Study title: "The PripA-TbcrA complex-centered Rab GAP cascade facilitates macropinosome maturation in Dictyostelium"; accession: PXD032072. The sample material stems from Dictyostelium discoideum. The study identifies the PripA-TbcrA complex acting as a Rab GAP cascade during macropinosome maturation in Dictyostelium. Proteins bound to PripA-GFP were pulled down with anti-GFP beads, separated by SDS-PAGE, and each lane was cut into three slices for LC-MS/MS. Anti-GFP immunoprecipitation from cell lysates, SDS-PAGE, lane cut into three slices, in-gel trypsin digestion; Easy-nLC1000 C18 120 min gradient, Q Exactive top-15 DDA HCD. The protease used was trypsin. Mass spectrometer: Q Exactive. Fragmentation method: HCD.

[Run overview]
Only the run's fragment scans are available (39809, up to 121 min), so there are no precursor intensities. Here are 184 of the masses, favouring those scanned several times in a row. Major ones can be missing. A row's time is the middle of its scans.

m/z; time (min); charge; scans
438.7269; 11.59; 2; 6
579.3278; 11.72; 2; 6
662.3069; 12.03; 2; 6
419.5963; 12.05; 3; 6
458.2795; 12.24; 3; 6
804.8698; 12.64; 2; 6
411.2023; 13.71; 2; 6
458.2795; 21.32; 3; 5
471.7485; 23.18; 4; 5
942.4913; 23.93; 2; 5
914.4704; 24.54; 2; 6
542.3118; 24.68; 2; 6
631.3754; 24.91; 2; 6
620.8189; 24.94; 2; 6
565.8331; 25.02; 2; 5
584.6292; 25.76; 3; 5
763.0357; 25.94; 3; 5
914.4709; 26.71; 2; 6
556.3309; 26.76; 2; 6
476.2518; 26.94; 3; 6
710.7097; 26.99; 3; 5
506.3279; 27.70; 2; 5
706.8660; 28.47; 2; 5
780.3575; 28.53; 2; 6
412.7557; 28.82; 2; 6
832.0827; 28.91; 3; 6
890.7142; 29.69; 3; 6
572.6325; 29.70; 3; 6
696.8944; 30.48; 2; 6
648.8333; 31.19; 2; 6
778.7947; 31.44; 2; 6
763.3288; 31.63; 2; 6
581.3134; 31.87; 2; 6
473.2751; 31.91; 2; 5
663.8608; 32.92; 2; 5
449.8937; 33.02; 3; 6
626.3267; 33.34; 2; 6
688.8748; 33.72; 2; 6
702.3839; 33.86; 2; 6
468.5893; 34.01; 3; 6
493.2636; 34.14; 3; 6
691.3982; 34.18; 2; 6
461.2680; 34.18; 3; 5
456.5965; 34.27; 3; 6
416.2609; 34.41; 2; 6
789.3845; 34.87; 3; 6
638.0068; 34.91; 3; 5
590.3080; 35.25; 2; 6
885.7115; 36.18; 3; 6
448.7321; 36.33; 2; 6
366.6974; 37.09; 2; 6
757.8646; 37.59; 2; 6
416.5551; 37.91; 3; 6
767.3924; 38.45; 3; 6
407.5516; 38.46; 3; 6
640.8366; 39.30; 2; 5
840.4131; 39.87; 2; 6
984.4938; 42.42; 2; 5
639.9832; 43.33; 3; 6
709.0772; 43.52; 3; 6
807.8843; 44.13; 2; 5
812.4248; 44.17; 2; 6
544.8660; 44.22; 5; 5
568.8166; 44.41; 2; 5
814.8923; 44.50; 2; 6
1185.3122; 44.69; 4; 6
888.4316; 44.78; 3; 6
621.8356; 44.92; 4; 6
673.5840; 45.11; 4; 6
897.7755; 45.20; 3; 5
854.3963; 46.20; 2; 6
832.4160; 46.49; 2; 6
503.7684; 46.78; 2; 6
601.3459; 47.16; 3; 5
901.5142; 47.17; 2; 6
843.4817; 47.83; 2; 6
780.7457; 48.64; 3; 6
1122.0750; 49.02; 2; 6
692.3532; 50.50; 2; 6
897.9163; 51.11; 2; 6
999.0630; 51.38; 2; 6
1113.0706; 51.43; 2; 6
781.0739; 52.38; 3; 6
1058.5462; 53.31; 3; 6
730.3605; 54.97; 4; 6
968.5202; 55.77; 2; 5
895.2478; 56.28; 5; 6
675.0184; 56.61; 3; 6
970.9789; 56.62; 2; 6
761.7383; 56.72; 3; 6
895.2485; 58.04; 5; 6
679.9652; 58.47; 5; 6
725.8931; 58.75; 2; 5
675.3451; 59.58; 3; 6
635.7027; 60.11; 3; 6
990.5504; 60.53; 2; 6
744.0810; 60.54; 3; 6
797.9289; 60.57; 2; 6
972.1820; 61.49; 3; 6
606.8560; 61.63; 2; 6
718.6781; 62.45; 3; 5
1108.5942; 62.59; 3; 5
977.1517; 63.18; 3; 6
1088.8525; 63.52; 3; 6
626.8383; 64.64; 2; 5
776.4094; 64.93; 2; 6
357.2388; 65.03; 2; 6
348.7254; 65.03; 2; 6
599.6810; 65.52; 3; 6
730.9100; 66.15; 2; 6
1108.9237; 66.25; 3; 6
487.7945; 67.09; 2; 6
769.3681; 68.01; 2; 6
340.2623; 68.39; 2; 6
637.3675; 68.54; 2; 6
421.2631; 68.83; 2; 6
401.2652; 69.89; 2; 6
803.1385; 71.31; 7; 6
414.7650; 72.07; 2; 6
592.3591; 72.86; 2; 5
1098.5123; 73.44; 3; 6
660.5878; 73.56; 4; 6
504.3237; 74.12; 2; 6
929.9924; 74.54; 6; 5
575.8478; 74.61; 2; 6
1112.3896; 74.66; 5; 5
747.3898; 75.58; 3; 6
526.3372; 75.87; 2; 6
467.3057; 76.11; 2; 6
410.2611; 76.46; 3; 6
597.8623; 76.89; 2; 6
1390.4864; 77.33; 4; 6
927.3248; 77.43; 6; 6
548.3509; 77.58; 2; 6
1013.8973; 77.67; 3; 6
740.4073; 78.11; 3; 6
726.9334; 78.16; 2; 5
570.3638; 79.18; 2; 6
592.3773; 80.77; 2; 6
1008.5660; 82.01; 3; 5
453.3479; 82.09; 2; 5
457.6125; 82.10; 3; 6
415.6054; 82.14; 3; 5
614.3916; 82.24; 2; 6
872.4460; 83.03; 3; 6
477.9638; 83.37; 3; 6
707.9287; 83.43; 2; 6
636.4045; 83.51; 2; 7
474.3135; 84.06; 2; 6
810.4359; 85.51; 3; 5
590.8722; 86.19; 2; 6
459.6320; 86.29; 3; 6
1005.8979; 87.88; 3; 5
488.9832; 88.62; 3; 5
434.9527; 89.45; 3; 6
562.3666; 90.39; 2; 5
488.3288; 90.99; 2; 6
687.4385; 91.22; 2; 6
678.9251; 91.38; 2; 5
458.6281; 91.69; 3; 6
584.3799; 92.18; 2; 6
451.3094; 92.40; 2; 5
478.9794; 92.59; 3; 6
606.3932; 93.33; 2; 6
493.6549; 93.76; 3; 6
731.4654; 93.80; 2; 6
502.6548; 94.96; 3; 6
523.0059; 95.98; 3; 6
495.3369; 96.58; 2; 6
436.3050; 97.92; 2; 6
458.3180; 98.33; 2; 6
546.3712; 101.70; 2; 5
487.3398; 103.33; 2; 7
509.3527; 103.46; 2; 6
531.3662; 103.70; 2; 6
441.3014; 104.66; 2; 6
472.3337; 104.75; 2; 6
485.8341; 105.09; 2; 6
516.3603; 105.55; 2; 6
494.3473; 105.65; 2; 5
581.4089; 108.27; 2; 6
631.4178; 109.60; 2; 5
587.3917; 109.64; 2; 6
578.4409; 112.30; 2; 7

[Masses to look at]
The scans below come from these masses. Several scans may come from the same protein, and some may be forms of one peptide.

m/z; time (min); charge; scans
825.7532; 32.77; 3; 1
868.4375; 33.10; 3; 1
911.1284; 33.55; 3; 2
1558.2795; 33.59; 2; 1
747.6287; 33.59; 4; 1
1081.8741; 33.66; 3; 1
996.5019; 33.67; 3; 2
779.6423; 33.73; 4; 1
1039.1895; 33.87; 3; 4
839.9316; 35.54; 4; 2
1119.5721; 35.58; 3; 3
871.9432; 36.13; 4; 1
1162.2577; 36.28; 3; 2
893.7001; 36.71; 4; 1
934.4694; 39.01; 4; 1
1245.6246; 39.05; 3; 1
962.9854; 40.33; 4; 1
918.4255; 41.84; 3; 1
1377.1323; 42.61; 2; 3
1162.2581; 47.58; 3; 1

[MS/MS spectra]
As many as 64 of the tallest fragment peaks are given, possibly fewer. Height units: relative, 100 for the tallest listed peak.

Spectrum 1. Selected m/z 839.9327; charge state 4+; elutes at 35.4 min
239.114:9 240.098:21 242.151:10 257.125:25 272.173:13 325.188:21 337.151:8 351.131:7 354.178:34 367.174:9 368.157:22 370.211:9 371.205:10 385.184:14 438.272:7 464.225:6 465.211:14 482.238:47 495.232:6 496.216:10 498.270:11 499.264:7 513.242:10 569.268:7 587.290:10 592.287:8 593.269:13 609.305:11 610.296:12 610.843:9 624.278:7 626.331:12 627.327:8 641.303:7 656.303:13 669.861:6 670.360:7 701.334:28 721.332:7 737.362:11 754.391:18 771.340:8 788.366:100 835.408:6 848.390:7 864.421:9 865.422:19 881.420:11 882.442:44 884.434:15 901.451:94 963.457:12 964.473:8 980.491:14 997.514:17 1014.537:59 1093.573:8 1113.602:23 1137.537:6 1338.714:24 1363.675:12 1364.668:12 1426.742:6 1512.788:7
ID: LQQQQQQPQQQPQQQSSPQVIISNNNSPR, 0.99
Matched peaks:
272.173: y2
587.290: y5
701.334: y6
788.366: y7
901.451: y8
1014.537: y9
1113.602: y10
1338.714: y12
669.861: y12 2+
1512.788: y14
997.514: y18 2+
242.151: b2
370.211: b3
498.270: b4
626.331: b5
754.391: b6
882.442: b7
1363.675: b11
771.340: y7-NH3
884.434: y8-NH3
499.264: y9-NH3 2+
609.305: b5-NH3
737.362: b6-NH3
865.422: b7-NH3
257.125: internal-QQ
325.188: internal-PQV
354.178: internal-QQP
385.184: internal-QQQ
438.272: internal-PQVI
482.238: internal-QQQP
513.242: internal-QQQQ
569.268: internal-PQQQS
656.303: internal-PQQQSS
670.360: y12 2+ iso1
1364.668: b11 iso1

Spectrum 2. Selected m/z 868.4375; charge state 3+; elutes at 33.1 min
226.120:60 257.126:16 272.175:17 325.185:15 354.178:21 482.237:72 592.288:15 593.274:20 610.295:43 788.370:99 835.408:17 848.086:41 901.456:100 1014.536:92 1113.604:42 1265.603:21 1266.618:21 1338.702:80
Relative to scan 1, the neutral mass is about 753.41 Da lighter. Shared peaks include scan 1's y2, y7, y8, y9, y10 and y12.
ID: QPQQQPQQQSSPQVIISNNNSPR, 0.95
Matched peaks:
272.175: y2
788.370: y7
901.456: y8
1014.536: y9
1113.604: y10
1338.702: y12
226.120: b2
354.178: b3
482.237: b4
610.295: b5
835.408: b7
1265.603: b11
592.288: b5-H2O
593.274: b5-NH3
257.126: internal-QQ
325.185: internal-PQV

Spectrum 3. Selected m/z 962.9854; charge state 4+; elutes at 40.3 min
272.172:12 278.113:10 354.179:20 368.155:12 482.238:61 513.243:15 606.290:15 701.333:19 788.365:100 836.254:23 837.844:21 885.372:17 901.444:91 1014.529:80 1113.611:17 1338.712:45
Relative to scan 1, the neutral mass is about 492.21 Da heavier. The peaks in common include that scan's y2, y6, y7, y8, y9, y10 and y12.
ID: NYSQLQQQQQQPQQQPQQQSSPQVIISNNNSPR, 0.90
Matched peaks:
272.172: y2
701.333: y6
788.365: y7
901.444: y8
1014.529: y9
1113.611: y10
1338.712: y12
278.113: b2
606.290: b5
354.179: internal-QQP
482.238: internal-QQQP
513.243: internal-QQQQ

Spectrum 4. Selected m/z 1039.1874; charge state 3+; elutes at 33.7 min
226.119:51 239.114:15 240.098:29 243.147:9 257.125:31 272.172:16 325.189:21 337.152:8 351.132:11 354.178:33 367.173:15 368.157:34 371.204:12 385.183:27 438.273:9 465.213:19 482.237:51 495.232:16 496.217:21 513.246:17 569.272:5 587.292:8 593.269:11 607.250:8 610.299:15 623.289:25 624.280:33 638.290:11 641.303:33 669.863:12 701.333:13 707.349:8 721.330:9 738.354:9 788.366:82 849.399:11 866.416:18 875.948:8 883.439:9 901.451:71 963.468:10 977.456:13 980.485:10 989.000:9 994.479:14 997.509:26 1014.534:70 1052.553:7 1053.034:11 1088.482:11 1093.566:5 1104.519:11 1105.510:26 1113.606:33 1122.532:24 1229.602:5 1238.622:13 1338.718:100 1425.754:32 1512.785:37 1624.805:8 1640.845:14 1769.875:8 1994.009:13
Against scan 1, this peptide measures about 241.16 Da lighter. The peaks in common include that scan's y7, y8, y9, y10, y12, y12 2+, y14 and y18 2+. Shifted by that mass: scan 1's b11 to 1122.532 (b9 here).
ID: QQQQQPQQQPQQQSSPQVIISNNNSPR, 0.99
Matched peaks:
272.172: y2
587.292: y5
701.333: y6
788.366: y7
901.451: y8
1014.534: y9
1113.606: y10
1338.718: y12
669.863: y12 2+
1425.754: y13
1512.785: y14
1640.845: y15
1994.009: y18
997.509: y18 2+
257.125: b2
385.183: b3
513.246: b4
641.303: b5
738.354: b6
866.416: b7
994.479: b8
1122.532: b9
883.439: y8-H2O
875.948: y16-H2O 2+
989.000: y18-NH3 2+
1053.034: y19-NH3 2+
1229.602: y22-NH3 2+
239.114: b2-H2O
240.098: b2-NH3
367.173: b3-H2O
368.157: b3-NH3
495.232: b4-H2O
496.217: b4-NH3
623.289: b5-H2O
624.280: b5-NH3
721.330: b6-NH3
977.456: b8-NH3
1104.519: b9-H2O
1105.510: b9-NH3
226.119: internal-QP
325.189: internal-PQV
354.178: internal-QQP
438.273: internal-PQVI
482.237: internal-QQQP
569.272: internal-PQQQS
707.349: internal-PQQQPQ

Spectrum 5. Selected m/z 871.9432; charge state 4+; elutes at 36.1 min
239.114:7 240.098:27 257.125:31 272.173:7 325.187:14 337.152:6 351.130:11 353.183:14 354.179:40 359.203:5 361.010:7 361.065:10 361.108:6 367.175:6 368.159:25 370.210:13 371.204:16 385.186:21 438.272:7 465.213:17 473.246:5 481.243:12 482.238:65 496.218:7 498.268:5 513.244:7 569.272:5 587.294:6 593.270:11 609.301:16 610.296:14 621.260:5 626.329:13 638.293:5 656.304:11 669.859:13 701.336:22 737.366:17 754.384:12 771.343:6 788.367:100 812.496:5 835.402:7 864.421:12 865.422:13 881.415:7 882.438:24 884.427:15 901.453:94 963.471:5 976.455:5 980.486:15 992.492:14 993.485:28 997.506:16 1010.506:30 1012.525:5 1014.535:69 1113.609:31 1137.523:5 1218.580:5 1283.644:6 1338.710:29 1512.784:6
Relative to scan 1, the neutral mass is about 128.04 Da heavier. The peaks in common include scan 1's y7, y8, y9, y10, y12, y12 2+, y14 and y18 2+. Moved by the same mass: that scan's b5 to 754.384 (b6 here), b6 to 882.438 (b7 here), b7 to 1010.506 (b8 here).
ID: QLQQQQQQPQQQPQQQSSPQVIISNNNSPR, 0.95
Matched peaks:
272.173: y2
359.203: y3
473.246: y4
587.294: y5
701.336: y6
788.367: y7
901.453: y8
1014.535: y9
1113.609: y10
1338.710: y12
669.859: y12 2+
1512.784: y14
997.506: y18 2+
370.210: b3
498.268: b4
626.329: b5
754.384: b6
882.438: b7
1010.506: b8
569.272: y5-H2O
771.343: y7-NH3
884.427: y8-NH3
353.183: b3-NH3
481.243: b4-NH3
609.301: b5-NH3
737.366: b6-NH3
864.421: b7-H2O
865.422: b7-NH3
992.492: b8-H2O
993.485: b8-NH3
1218.580: b10-NH3
257.125: internal-QQ
325.187: internal-PQV
354.179: internal-QQP
385.186: internal-QQQ
438.272: internal-PQVI
482.238: internal-QQQP
513.244: internal-QQQQ
656.304: internal-PQQQSS

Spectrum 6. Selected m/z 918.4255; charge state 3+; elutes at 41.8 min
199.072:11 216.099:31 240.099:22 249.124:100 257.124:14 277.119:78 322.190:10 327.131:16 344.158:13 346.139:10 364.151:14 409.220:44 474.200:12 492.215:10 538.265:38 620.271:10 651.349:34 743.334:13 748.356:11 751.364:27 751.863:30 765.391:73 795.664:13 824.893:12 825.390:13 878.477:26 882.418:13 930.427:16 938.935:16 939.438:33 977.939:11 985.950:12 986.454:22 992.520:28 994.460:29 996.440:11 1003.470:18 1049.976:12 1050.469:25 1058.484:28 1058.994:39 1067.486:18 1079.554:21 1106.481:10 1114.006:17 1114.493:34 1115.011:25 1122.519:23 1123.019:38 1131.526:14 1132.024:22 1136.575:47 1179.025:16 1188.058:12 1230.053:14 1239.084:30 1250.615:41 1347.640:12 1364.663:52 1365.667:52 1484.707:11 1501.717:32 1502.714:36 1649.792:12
ID: FESQQQQNN(+0.98)FHNNGSNINLESFR, 0.65; else FESQQQQN(+0.98)NFHNNGSNINLESFR, 0.10; else FESQQQQNNFHN(+0.98)NGSNINLESFR, 0.10
Localization is not certain.
Matched peaks under the best match:
322.190: y2
409.220: y3
538.265: y4
651.349: y5
765.391: y6
878.477: y7
992.520: y8
1079.554: y9
1136.575: y10
1250.615: y11
1364.663: y12
1501.717: y13
751.364: y13 2+
824.893: y14 2+
882.418: y15 2+
939.438: y16 2+
1003.470: y17 2+
1067.486: y18 2+
1131.526: y19 2+
1239.084: y21 2+
277.119: b2
364.151: b3
492.215: b4
620.271: b5
748.356: y6-NH3
1347.640: y12-NH3
1484.707: y13-NH3
930.427: y16-H2O 2+
994.460: y17-H2O 2+
1058.484: y18-H2O 2+
1058.994: y18-NH3 2+
1122.519: y19-H2O 2+
1123.019: y19-NH3 2+
1230.053: y21-H2O 2+
346.139: b3-H2O
474.200: b4-H2O
249.124: a2
216.099: internal-SQ
257.124: internal-QQ
344.158: internal-SQQ
751.863: y13 2+ iso1
825.390: y14 2+ iso1
1132.024: y19 2+ iso1
1365.667: y12 iso1
1502.714: y13 iso1

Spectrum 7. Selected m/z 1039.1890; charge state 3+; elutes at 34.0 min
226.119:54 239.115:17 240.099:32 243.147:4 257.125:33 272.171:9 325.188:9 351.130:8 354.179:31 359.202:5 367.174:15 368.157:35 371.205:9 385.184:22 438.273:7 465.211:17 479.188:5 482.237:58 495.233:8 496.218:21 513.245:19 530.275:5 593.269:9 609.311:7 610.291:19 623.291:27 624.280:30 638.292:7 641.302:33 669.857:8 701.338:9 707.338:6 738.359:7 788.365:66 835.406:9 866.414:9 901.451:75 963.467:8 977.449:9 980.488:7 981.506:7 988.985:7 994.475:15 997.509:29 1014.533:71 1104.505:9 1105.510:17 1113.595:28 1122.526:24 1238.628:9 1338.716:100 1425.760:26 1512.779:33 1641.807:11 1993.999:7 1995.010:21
Same precursor as scan 4 and at about the same time. Recurring here: that scan's y9, y10, y12, y12 2+, y13, y14, y18 and y18 2+.
ID: QQQQQPQQQPQQQSSPQVIISNNNSPR, 0.99
Matched peaks:
272.171: y2
359.202: y3
701.338: y6
788.365: y7
901.451: y8
1014.533: y9
1113.595: y10
1338.716: y12
669.857: y12 2+
1425.760: y13
1512.779: y14
1993.999: y18
997.509: y18 2+
257.125: b2
385.184: b3
513.245: b4
641.302: b5
738.359: b6
866.414: b7
994.475: b8
1122.526: b9
988.985: y18-NH3 2+
239.115: b2-H2O
240.099: b2-NH3
367.174: b3-H2O
368.157: b3-NH3
495.233: b4-H2O
496.218: b4-NH3
623.291: b5-H2O
624.280: b5-NH3
977.449: b8-NH3
1104.505: b9-H2O
1105.510: b9-NH3
226.119: internal-QP
325.188: internal-PQV
354.179: internal-QQP
438.273: internal-PQVI
482.237: internal-QQQP

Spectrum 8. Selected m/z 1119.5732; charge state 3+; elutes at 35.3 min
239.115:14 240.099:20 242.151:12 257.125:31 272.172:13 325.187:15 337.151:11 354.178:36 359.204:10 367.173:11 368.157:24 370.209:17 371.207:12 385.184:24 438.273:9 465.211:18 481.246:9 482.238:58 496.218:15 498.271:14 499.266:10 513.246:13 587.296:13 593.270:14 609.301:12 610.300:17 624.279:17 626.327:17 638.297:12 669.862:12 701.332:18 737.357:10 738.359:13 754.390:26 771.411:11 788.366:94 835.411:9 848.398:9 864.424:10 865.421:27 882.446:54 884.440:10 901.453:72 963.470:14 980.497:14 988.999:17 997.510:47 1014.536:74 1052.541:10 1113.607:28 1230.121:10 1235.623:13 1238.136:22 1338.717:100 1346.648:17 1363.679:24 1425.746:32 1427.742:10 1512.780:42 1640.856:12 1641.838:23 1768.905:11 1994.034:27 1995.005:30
Same neutral mass as scan 1, in a different charge state and at about the same time. The peaks in common include that scan's y7, y8, y9, y10, y12, y12 2+, y14 and y18 2+.
ID: LQQQQQQPQQQPQQQSSPQVIISNNNSPR, 0.99
Matched peaks:
272.172: y2
359.204: y3
587.296: y5
701.332: y6
788.366: y7
901.453: y8
1014.536: y9
1113.607: y10
1338.717: y12
669.862: y12 2+
1425.746: y13
1512.780: y14
1640.856: y15
1768.905: y16
1994.034: y18
997.510: y18 2+
1238.136: y22 2+
242.151: b2
370.209: b3
498.271: b4
626.327: b5
754.390: b6
882.446: b7
1235.623: b10
1363.679: b11
988.999: y18-NH3 2+
1052.541: y19-H2O 2+
481.246: b4-NH3
609.301: b5-NH3
737.357: b6-NH3
864.424: b7-H2O
865.421: b7-NH3
1346.648: b11-NH3
257.125: internal-QQ
325.187: internal-PQV
354.178: internal-QQP
385.184: internal-QQQ
438.273: internal-PQVI
482.238: internal-QQQP
513.246: internal-QQQQ

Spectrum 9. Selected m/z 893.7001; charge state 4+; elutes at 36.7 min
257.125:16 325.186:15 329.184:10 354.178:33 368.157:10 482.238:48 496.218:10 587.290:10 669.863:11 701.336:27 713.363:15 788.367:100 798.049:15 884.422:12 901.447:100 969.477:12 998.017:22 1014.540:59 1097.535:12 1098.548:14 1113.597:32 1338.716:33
Against scan 5, this peptide measures about 87.03 Da heavier. Recurring here: scan 5's y5, y6, y7, y8, y9, y10, y12 and y12 2+. Moved by the same mass: scan 5's b5 to 713.363 (b6 here), b7 to 969.477 (b8 here), b8 to 1097.535 (b9 here).
ID: SQLQQQQQQPQQQPQQQSSPQVIISNNNSPR, 0.90
Matched peaks:
587.290: y5
701.336: y6
788.367: y7
901.447: y8
1014.540: y9
1113.597: y10
1338.716: y12
669.863: y12 2+
329.184: b3
713.363: b6
969.477: b8
1097.535: b9
884.422: y8-NH3
257.125: internal-QQ
325.186: internal-PQV
354.178: internal-QQP
482.238: internal-QQQP
1098.548: b9 iso1

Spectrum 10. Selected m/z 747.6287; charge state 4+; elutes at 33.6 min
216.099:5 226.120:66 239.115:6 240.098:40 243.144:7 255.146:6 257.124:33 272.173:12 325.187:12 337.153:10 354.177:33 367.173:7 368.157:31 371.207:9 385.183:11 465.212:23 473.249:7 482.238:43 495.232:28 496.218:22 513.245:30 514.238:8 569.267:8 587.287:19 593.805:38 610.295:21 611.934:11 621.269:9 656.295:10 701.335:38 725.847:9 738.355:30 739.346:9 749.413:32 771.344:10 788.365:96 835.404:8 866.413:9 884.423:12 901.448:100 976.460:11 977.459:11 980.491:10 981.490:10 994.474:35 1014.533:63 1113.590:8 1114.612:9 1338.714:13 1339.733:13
Compared with scan 4, this peptide measures about 128.05 Da lighter. The peaks in common include scan 4's y2, y5, y6, y7, y8, y9, y10 and y12. Shifted by that mass: scan 4's b6 to 610.295 (b5 here), b7 to 738.355 (b6 here), b8 to 866.413 (b7 here), b9 to 994.474 (b8 here).
ID: QQQQPQQQPQQQSSPQVIISNNNSPR, 0.99
Matched peaks:
272.173: y2
473.249: y4
587.287: y5
701.335: y6
788.365: y7
901.448: y8
1014.533: y9
1113.590: y10
1338.714: y12
257.124: b2
385.183: b3
513.245: b4
610.295: b5
738.355: b6
866.413: b7
994.474: b8
255.146: y2-NH3
771.344: y7-NH3
884.423: y8-NH3
239.115: b2-H2O
240.098: b2-NH3
367.173: b3-H2O
368.157: b3-NH3
495.232: b4-H2O
496.218: b4-NH3
976.460: b8-H2O
216.099: internal-QS
226.120: internal-QP
325.187: internal-PQV
354.177: internal-QQP
482.238: internal-QQQP
569.267: internal-PQQQS
977.459: b8-H2O iso1

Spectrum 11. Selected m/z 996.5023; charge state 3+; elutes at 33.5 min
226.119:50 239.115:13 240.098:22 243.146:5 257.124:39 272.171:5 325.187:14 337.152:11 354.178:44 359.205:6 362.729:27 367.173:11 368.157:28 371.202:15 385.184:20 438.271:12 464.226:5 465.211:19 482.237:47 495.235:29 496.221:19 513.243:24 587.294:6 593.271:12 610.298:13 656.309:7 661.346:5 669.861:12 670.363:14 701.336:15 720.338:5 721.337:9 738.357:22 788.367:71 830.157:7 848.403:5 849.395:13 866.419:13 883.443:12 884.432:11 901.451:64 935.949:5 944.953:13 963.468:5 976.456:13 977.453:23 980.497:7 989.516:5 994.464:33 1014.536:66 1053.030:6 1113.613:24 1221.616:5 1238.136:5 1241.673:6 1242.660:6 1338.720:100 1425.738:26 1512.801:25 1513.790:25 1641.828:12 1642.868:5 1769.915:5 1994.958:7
Same neutral mass as scan 10, in a different charge state and at about the same time. Recurring here: scan 10's y2, y5, y6, y7, y8, y9, y10 and y12.
ID: QQQQPQQQPQQQSSPQVIISNNNSPR, 0.99
Matched peaks:
272.171: y2
359.205: y3
587.294: y5
701.336: y6
788.367: y7
901.451: y8
1014.536: y9
1113.613: y10
1241.673: y11
1338.720: y12
669.861: y12 2+
1425.738: y13
1512.801: y14
1238.136: y22 2+
257.124: b2
385.184: b3
513.243: b4
610.298: b5
738.357: b6
866.419: b7
994.464: b8
883.443: y8-H2O
884.432: y8-NH3
661.346: y12-NH3 2+
1053.030: y19-NH3 2+
239.115: b2-H2O
240.098: b2-NH3
367.173: b3-H2O
368.157: b3-NH3
495.235: b4-H2O
496.221: b4-NH3
593.271: b5-NH3
720.338: b6-H2O
721.337: b6-NH3
848.403: b7-H2O
849.395: b7-NH3
976.456: b8-H2O
977.453: b8-NH3
226.119: internal-QP
325.187: internal-PQV
354.178: internal-QQP
438.271: internal-PQVI
482.237: internal-QQQP
670.363: y12 2+ iso1

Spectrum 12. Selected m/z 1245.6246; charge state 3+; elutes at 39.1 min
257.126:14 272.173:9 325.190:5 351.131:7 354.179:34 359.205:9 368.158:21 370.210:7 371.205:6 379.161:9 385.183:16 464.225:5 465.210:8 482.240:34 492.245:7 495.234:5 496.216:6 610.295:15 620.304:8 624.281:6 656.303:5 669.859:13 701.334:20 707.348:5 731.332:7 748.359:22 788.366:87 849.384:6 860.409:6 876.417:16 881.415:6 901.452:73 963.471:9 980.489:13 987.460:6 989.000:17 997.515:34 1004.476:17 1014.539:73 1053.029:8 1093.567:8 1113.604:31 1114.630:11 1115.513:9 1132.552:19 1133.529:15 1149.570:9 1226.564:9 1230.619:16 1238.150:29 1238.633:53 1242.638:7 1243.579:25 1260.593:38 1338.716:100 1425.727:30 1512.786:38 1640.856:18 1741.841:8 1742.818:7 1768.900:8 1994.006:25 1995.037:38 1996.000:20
Relative to scan 3, this peptide measures about 114.06 Da lighter. Recurring here: that scan's y2, y6, y7, y8, y9, y10 and y12.
ID: YSQLQQQQQQPQQQPQQQSSPQVIISNNNSPR, 0.99
Matched peaks:
272.173: y2
359.205: y3
701.334: y6
788.366: y7
901.452: y8
1014.539: y9
1113.604: y10
1338.716: y12
669.859: y12 2+
1425.727: y13
1512.786: y14
1640.856: y15
1768.900: y16
1994.006: y18
997.515: y18 2+
379.161: b3
492.245: b4
620.304: b5
748.359: b6
876.417: b7
1004.476: b8
1132.552: b9
1260.593: b10
1741.841: b14
989.000: y18-NH3 2+
1053.029: y19-NH3 2+
731.332: b6-NH3
987.460: b8-NH3
1115.513: b9-NH3
1243.579: b10-NH3
257.126: internal-QQ
325.190: internal-PQV
354.179: internal-QQP
370.210: internal-QLQ
385.183: internal-QQQ
482.240: internal-QQQP
656.303: internal-PQQQSS
707.348: internal-PQQQPQ

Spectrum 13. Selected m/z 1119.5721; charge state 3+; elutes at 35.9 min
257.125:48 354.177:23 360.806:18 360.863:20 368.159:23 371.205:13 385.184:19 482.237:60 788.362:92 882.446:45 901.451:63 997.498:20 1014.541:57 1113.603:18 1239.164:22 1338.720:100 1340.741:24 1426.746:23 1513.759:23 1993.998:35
The same precursor as scan 8. The peaks in common include that scan's b7, y7, y8, y9, y10, y12, y18 and y18 2+.
ID: LQQQQQQPQQQPQQQSSPQVIISNNNSPR, 0.90
Matched peaks:
788.362: y7
901.451: y8
1014.541: y9
1113.603: y10
1338.720: y12
1993.998: y18
997.498: y18 2+
882.446: b7
257.125: internal-QQ
354.177: internal-QQP
385.184: internal-QQQ
482.237: internal-QQQP

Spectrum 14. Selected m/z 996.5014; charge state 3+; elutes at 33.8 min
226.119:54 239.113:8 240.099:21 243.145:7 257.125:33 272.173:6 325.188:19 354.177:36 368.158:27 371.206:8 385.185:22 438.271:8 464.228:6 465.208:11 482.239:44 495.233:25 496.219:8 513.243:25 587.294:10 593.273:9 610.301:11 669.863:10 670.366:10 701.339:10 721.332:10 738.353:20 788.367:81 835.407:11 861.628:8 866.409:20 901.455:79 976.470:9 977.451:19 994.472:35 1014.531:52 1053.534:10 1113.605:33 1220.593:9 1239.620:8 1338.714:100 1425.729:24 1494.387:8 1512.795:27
The same precursor as scan 11 and at about the same time. The peaks in common include scan 11's y7, y8, y9, y10, y12, y12 2+, y13 and y14.
ID: QQQQPQQQPQQQSSPQVIISNNNSPR, 0.99
Matched peaks:
272.173: y2
587.294: y5
701.339: y6
788.367: y7
901.455: y8
1014.531: y9
1113.605: y10
1338.714: y12
669.863: y12 2+
1425.729: y13
1512.795: y14
257.125: b2
385.185: b3
513.243: b4
610.301: b5
738.353: b6
866.409: b7
994.472: b8
239.113: b2-H2O
240.099: b2-NH3
368.158: b3-NH3
495.233: b4-H2O
496.219: b4-NH3
593.273: b5-NH3
721.332: b6-NH3
976.470: b8-H2O
977.451: b8-NH3
226.119: internal-QP
325.188: internal-PQV
354.177: internal-QQP
438.271: internal-PQVI
482.239: internal-QQQP
670.366: y12 2+ iso1

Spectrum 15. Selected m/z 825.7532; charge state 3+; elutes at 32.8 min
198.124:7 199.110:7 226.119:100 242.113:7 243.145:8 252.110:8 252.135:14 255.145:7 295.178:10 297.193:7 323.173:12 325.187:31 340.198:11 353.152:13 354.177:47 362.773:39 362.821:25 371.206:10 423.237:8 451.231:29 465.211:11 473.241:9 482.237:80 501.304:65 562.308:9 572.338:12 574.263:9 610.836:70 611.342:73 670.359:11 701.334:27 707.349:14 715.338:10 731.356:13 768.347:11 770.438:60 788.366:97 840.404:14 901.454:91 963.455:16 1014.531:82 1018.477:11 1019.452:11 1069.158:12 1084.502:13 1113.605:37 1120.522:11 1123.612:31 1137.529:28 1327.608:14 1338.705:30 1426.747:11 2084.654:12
Compared with scan 2, this peptide measures about 128.05 Da lighter. Recurring here: that scan's y7, y8, y9, y10 and y12. Shifted by that mass: that scan's b3 to 226.119 (b2 here), b4 to 354.177 (b3 here), b5 to 482.237 (b4 here), b7 to 707.349 (b6 here), b11 to 1137.529 (b10 here).
ID: PQQQPQQQSSPQVIISNNNSPR, 0.99
Matched peaks:
473.241: y4
701.334: y6
788.366: y7
901.454: y8
451.231: y8 2+
1014.531: y9
1113.605: y10
1338.705: y12
226.119: b2
354.177: b3
482.237: b4
707.349: b6
963.455: b8
1137.529: b10
255.145: y2-NH3
465.211: b4-NH3
198.124: a2
325.187: internal-PQV

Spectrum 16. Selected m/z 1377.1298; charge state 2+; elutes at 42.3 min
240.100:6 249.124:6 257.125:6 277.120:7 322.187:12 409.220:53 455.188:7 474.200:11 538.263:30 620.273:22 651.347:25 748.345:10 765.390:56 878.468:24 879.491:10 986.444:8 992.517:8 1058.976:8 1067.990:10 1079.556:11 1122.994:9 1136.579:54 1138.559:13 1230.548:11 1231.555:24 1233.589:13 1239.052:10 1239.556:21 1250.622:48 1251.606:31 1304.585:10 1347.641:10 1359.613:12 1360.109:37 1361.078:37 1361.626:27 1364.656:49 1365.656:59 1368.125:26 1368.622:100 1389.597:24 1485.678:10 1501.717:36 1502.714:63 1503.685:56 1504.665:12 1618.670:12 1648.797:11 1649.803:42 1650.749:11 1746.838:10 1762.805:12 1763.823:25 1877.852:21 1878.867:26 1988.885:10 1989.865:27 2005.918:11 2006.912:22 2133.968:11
ID: FESQQQQNN(+0.98)FHNNGSNINLESFR, 0.55; else FESQQQQN(+0.98)NFHNNGSNINLESFR, 0.40
Localization is not certain.
Matched peaks under the best match:
322.187: y2
409.220: y3
538.263: y4
651.347: y5
765.390: y6
878.468: y7
992.517: y8
1079.556: y9
1136.579: y10
1250.622: y11
1364.656: y12
1501.717: y13
1648.797: y14
1763.823: y15
1877.852: y16
2005.918: y17
2133.968: y18
1239.052: y21 2+
277.120: b2
620.273: b5
1389.597: b11
1988.885: b17
1233.589: y11-NH3
1347.641: y12-NH3
1058.976: y18-NH3 2+
1122.994: y19-NH3 2+
1230.548: y21-NH3 2+
474.200: b4-H2O
249.124: a2
1368.125: precursor-H2O 2+
1368.622: precursor-NH3 2+
257.125: internal-QQ
1239.556: y21 2+ iso1
1365.656: y12 iso1
1502.714: y13 iso1
1878.867: y16 iso1
2006.912: y17 iso1

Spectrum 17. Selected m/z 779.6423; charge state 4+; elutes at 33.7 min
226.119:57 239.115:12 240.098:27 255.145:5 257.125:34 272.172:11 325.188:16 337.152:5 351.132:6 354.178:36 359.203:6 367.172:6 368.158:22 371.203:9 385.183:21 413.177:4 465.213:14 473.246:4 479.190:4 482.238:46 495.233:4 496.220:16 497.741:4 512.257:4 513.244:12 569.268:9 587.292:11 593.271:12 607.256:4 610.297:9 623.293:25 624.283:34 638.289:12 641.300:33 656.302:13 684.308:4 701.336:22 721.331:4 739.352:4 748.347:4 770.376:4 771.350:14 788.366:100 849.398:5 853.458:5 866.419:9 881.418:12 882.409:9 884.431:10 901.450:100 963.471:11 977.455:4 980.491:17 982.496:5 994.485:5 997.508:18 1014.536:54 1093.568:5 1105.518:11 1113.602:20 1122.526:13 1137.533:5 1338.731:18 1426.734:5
Same neutral mass as scan 4, at another charge and at about the same time. The peaks in common include that scan's y5, y6, y7, y8, y9, y10, y12 and y18 2+.
ID: QQQQQPQQQPQQQSSPQVIISNNNSPR, 0.99
Matched peaks:
272.172: y2
359.203: y3
473.246: y4
587.292: y5
701.336: y6
788.366: y7
901.450: y8
1014.536: y9
1113.602: y10
1338.731: y12
997.508: y18 2+
257.125: b2
385.183: b3
513.244: b4
641.300: b5
866.419: b7
994.485: b8
1122.526: b9
255.145: y2-NH3
684.308: y6-NH3
771.350: y7-NH3
884.431: y8-NH3
239.115: b2-H2O
240.098: b2-NH3
367.172: b3-H2O
368.158: b3-NH3
495.233: b4-H2O
496.220: b4-NH3
623.293: b5-H2O
624.283: b5-NH3
721.331: b6-NH3
849.398: b7-NH3
977.455: b8-NH3
1105.518: b9-NH3
226.119: internal-QP
325.188: internal-PQV
354.178: internal-QQP
413.177: internal-NNSP
482.238: internal-QQQP
569.268: internal-PQQQS
656.302: internal-PQQQSS

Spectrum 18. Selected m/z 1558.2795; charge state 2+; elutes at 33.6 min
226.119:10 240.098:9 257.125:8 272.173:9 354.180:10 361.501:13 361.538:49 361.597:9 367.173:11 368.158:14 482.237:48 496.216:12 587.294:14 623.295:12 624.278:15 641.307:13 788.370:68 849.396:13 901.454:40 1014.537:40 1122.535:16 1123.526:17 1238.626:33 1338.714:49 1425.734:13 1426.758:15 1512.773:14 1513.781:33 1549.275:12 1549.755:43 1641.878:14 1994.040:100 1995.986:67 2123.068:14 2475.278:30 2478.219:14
The same neutral mass as scan 7, at another charge and at about the same time. Shared peaks include scan 7's y2, y7, y8, y9, y12, y13, y14 and y18.
ID: QQQQQPQQQPQQQSSPQVIISNNNSPR, 0.90
Matched peaks:
272.173: y2
587.294: y5
788.370: y7
901.454: y8
1014.537: y9
1338.714: y12
1425.734: y13
1512.773: y14
1994.040: y18
2475.278: y22
257.125: b2
641.307: b5
1122.535: b9
240.098: b2-NH3
367.173: b3-H2O
368.158: b3-NH3
496.216: b4-NH3
623.295: b5-H2O
624.278: b5-NH3
849.396: b7-NH3
1549.275: precursor-H2O 2+
1549.755: precursor-NH3 2+
226.119: internal-QP
354.180: internal-QQP
482.237: internal-QQQP

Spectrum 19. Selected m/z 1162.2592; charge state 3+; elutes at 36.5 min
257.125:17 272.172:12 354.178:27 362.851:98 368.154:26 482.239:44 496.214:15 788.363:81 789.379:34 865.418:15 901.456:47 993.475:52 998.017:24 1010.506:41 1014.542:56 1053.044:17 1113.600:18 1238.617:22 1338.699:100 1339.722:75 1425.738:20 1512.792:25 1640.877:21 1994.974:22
Same neutral mass as scan 5, in a different charge state and at about the same time. The peaks in common include that scan's b8, y2, y7, y8, y9, y10, y12 and y14.
ID: QLQQQQQQPQQQPQQQSSPQVIISNNNSPR, 0.90
Matched peaks:
272.172: y2
788.363: y7
901.456: y8
1014.542: y9
1113.600: y10
1338.699: y12
1425.738: y13
1512.792: y14
1010.506: b8
865.418: b7-NH3
993.475: b8-NH3
257.125: internal-QQ
354.178: internal-QQP
482.239: internal-QQQP

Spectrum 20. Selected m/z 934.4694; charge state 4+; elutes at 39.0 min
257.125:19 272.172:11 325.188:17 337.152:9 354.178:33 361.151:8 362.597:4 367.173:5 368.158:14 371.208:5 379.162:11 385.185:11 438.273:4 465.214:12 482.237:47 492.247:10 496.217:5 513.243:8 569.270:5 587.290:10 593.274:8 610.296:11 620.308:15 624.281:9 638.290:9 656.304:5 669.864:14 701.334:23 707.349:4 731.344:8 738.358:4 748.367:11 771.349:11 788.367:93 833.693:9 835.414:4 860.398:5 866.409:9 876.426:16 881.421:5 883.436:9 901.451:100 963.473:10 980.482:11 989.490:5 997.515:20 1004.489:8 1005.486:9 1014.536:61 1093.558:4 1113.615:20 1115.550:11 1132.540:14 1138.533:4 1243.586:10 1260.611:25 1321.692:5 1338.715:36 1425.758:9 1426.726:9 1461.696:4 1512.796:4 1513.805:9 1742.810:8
The same neutral mass as scan 12, in a different charge state and at about the same time. Recurring here: scan 12's y8, y9, y10, y12, y12 2+, y13, y14 and y18 2+.
ID: YSQLQQQQQQPQQQPQQQSSPQVIISNNNSPR, 0.99
Matched peaks:
272.172: y2
587.290: y5
701.334: y6
788.367: y7
901.451: y8
1014.536: y9
1113.615: y10
1338.715: y12
669.864: y12 2+
1425.758: y13
1512.796: y14
997.515: y18 2+
379.162: b3
492.247: b4
620.308: b5
748.367: b6
876.426: b7
1004.489: b8
1132.540: b9
1260.611: b10
771.349: y7-NH3
883.436: y8-H2O
1321.692: y12-NH3
361.151: b3-H2O
731.344: b6-NH3
1243.586: b10-NH3
257.125: internal-QQ
325.188: internal-PQV
354.178: internal-QQP
385.185: internal-QQQ
438.273: internal-PQVI
482.237: internal-QQQP
513.243: internal-QQQQ
569.270: internal-PQQQS
656.304: internal-PQQQSS
707.349: internal-PQQQPQ
1005.486: b8 iso1

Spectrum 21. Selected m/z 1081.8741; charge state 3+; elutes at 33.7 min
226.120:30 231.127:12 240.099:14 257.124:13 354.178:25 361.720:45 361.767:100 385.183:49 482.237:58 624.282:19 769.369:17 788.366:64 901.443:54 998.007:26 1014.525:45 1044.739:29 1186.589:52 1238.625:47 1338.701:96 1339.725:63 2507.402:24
Compared with scan 13, this peptide measures about 113.09 Da lighter. The peaks in common include that scan's y7, y8, y9 and y12. Moved by the same mass: that scan's b7 to 769.369 (b6 here).
ID: QQQQQQPQQQPQQQSSPQVIISNNNSPR, 0.90
Matched peaks:
788.366: y7
901.443: y8
1014.525: y9
1338.701: y12
257.124: b2
385.183: b3
769.369: b6
240.099: b2-NH3
624.282: b5-NH3
226.120: internal-QP
354.178: internal-QQP
482.237: internal-QQQP

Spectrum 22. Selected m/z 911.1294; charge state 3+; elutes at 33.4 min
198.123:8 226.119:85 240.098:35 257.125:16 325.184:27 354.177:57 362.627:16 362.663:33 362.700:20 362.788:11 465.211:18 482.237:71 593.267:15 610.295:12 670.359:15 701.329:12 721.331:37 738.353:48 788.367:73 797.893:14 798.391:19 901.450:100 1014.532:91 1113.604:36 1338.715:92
Relative to scan 2, the neutral mass is about 128.08 Da heavier. The peaks in common include scan 2's y7, y8, y9, y10 and y12. Moved by the same mass: that scan's b5 to 738.353 (b6 here).
ID: QQPQQQPQQQSSPQVIISNNNSPR, 0.90
Matched peaks:
701.329: y6
788.367: y7
901.450: y8
1014.532: y9
1113.604: y10
1338.715: y12
257.125: b2
354.177: b3
482.237: b4
610.295: b5
738.353: b6
240.098: b2-NH3
465.211: b4-NH3
593.267: b5-NH3
721.331: b6-NH3
198.123: internal-QP-CO
226.119: internal-QP

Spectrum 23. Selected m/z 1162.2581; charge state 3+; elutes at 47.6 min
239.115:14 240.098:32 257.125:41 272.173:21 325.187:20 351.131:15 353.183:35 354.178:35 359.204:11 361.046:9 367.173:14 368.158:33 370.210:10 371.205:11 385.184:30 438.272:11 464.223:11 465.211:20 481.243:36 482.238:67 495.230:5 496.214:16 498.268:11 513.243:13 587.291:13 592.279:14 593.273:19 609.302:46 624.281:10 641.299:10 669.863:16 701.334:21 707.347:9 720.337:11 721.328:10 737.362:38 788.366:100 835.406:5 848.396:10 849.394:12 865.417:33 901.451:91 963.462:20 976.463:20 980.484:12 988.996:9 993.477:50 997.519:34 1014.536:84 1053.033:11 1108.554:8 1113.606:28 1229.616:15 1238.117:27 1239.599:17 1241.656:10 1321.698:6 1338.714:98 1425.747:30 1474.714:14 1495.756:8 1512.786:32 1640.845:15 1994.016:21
Same precursor as scan 19, but 11 min later. Recurring here: scan 19's y2, y7, y8, y9, y10, y12, y13 and y14.
ID: QLQQQQQQPQQQPQQQSSPQVIISNNNSPR, 0.85; else QQLQQQQQPQQQPQQQSSPQVIISNNNSPR, 0.15
The order of two neighbouring residues is in doubt.
Matched peaks under the best match:
272.173: y2
359.204: y3
587.291: y5
701.334: y6
788.366: y7
901.451: y8
1014.536: y9
1113.606: y10
1241.656: y11
1338.714: y12
669.863: y12 2+
1425.747: y13
1512.786: y14
1640.845: y15
1994.016: y18
997.519: y18 2+
1238.117: y22 2+
370.210: b3
498.268: b4
1321.698: y12-NH3
1495.756: y14-NH3
988.996: y18-NH3 2+
1053.033: y19-NH3 2+
1229.616: y22-NH3 2+
353.183: b3-NH3
481.243: b4-NH3
609.302: b5-NH3
737.362: b6-NH3
865.417: b7-NH3
993.477: b8-NH3
1474.714: b12-NH3
257.125: internal-QQ
325.187: internal-PQV
354.178: internal-QQP
385.184: internal-QQQ
438.272: internal-PQVI
482.238: internal-QQQP
513.243: internal-QQQQ
707.347: internal-PQQQPQ

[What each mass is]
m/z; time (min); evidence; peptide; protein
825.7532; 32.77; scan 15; PQQQPQQQSSPQVIISNNNSPR; DDB_G0275795
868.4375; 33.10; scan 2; QPQQQPQQQSSPQVIISNNNSPR; DDB_G0275795
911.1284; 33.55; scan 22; QQPQQQPQQQSSPQVIISNNNSPR; DDB_G0275795
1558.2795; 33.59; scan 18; QQQQQPQQQPQQQSSPQVIISNNNSPR; DDB_G0275795
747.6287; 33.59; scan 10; QQQQPQQQPQQQSSPQVIISNNNSPR; DDB_G0275795
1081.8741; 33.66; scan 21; QQQQQQPQQQPQQQSSPQVIISNNNSPR; DDB_G0275795
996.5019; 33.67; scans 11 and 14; QQQQPQQQPQQQSSPQVIISNNNSPR; DDB_G0275795
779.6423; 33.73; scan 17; QQQQQPQQQPQQQSSPQVIISNNNSPR; DDB_G0275795
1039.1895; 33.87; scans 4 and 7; QQQQQPQQQPQQQSSPQVIISNNNSPR; DDB_G0275795
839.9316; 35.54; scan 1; LQQQQQQPQQQPQQQSSPQVIISNNNSPR; DDB_G0275795
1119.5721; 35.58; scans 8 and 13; LQQQQQQPQQQPQQQSSPQVIISNNNSPR; DDB_G0275795
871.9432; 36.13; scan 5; QLQQQQQQPQQQPQQQSSPQVIISNNNSPR; DDB_G0275795
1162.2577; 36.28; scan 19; QLQQQQQQPQQQPQQQSSPQVIISNNNSPR; DDB_G0275795
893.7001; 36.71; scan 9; SQLQQQQQQPQQQPQQQSSPQVIISNNNSPR; DDB_G0275795
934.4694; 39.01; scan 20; YSQLQQQQQQPQQQPQQQSSPQVIISNNNSPR; DDB_G0275795
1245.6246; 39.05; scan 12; YSQLQQQQQQPQQQPQQQSSPQVIISNNNSPR; DDB_G0275795
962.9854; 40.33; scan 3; NYSQLQQQQQQPQQQPQQQSSPQVIISNNNSPR; DDB_G0275795
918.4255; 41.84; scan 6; FESQQQQNN(+0.98)FHNNGSNINLESFR (site uncertain); DDB_G0275795
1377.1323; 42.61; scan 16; FESQQQQNN(+0.98)FHNNGSNINLESFR (site uncertain); DDB_G0275795
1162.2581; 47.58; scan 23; QLQQQQQQPQQQPQQQSSPQVIISNNNSPR; DDB_G0275795

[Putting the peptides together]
- Scans 1, 2, 3, 4, 5, 6, 7, 8, 9, 10, 11, 12, 13, 14, 15, 16, 17, 18, 19, 20, 21, 22 and 23: 12 peptides of PH domain-containing protein DDB_G0275795 (DDB_G0275795, Q1ZXL0). These scans cover residues 427-482 of its 808 residues.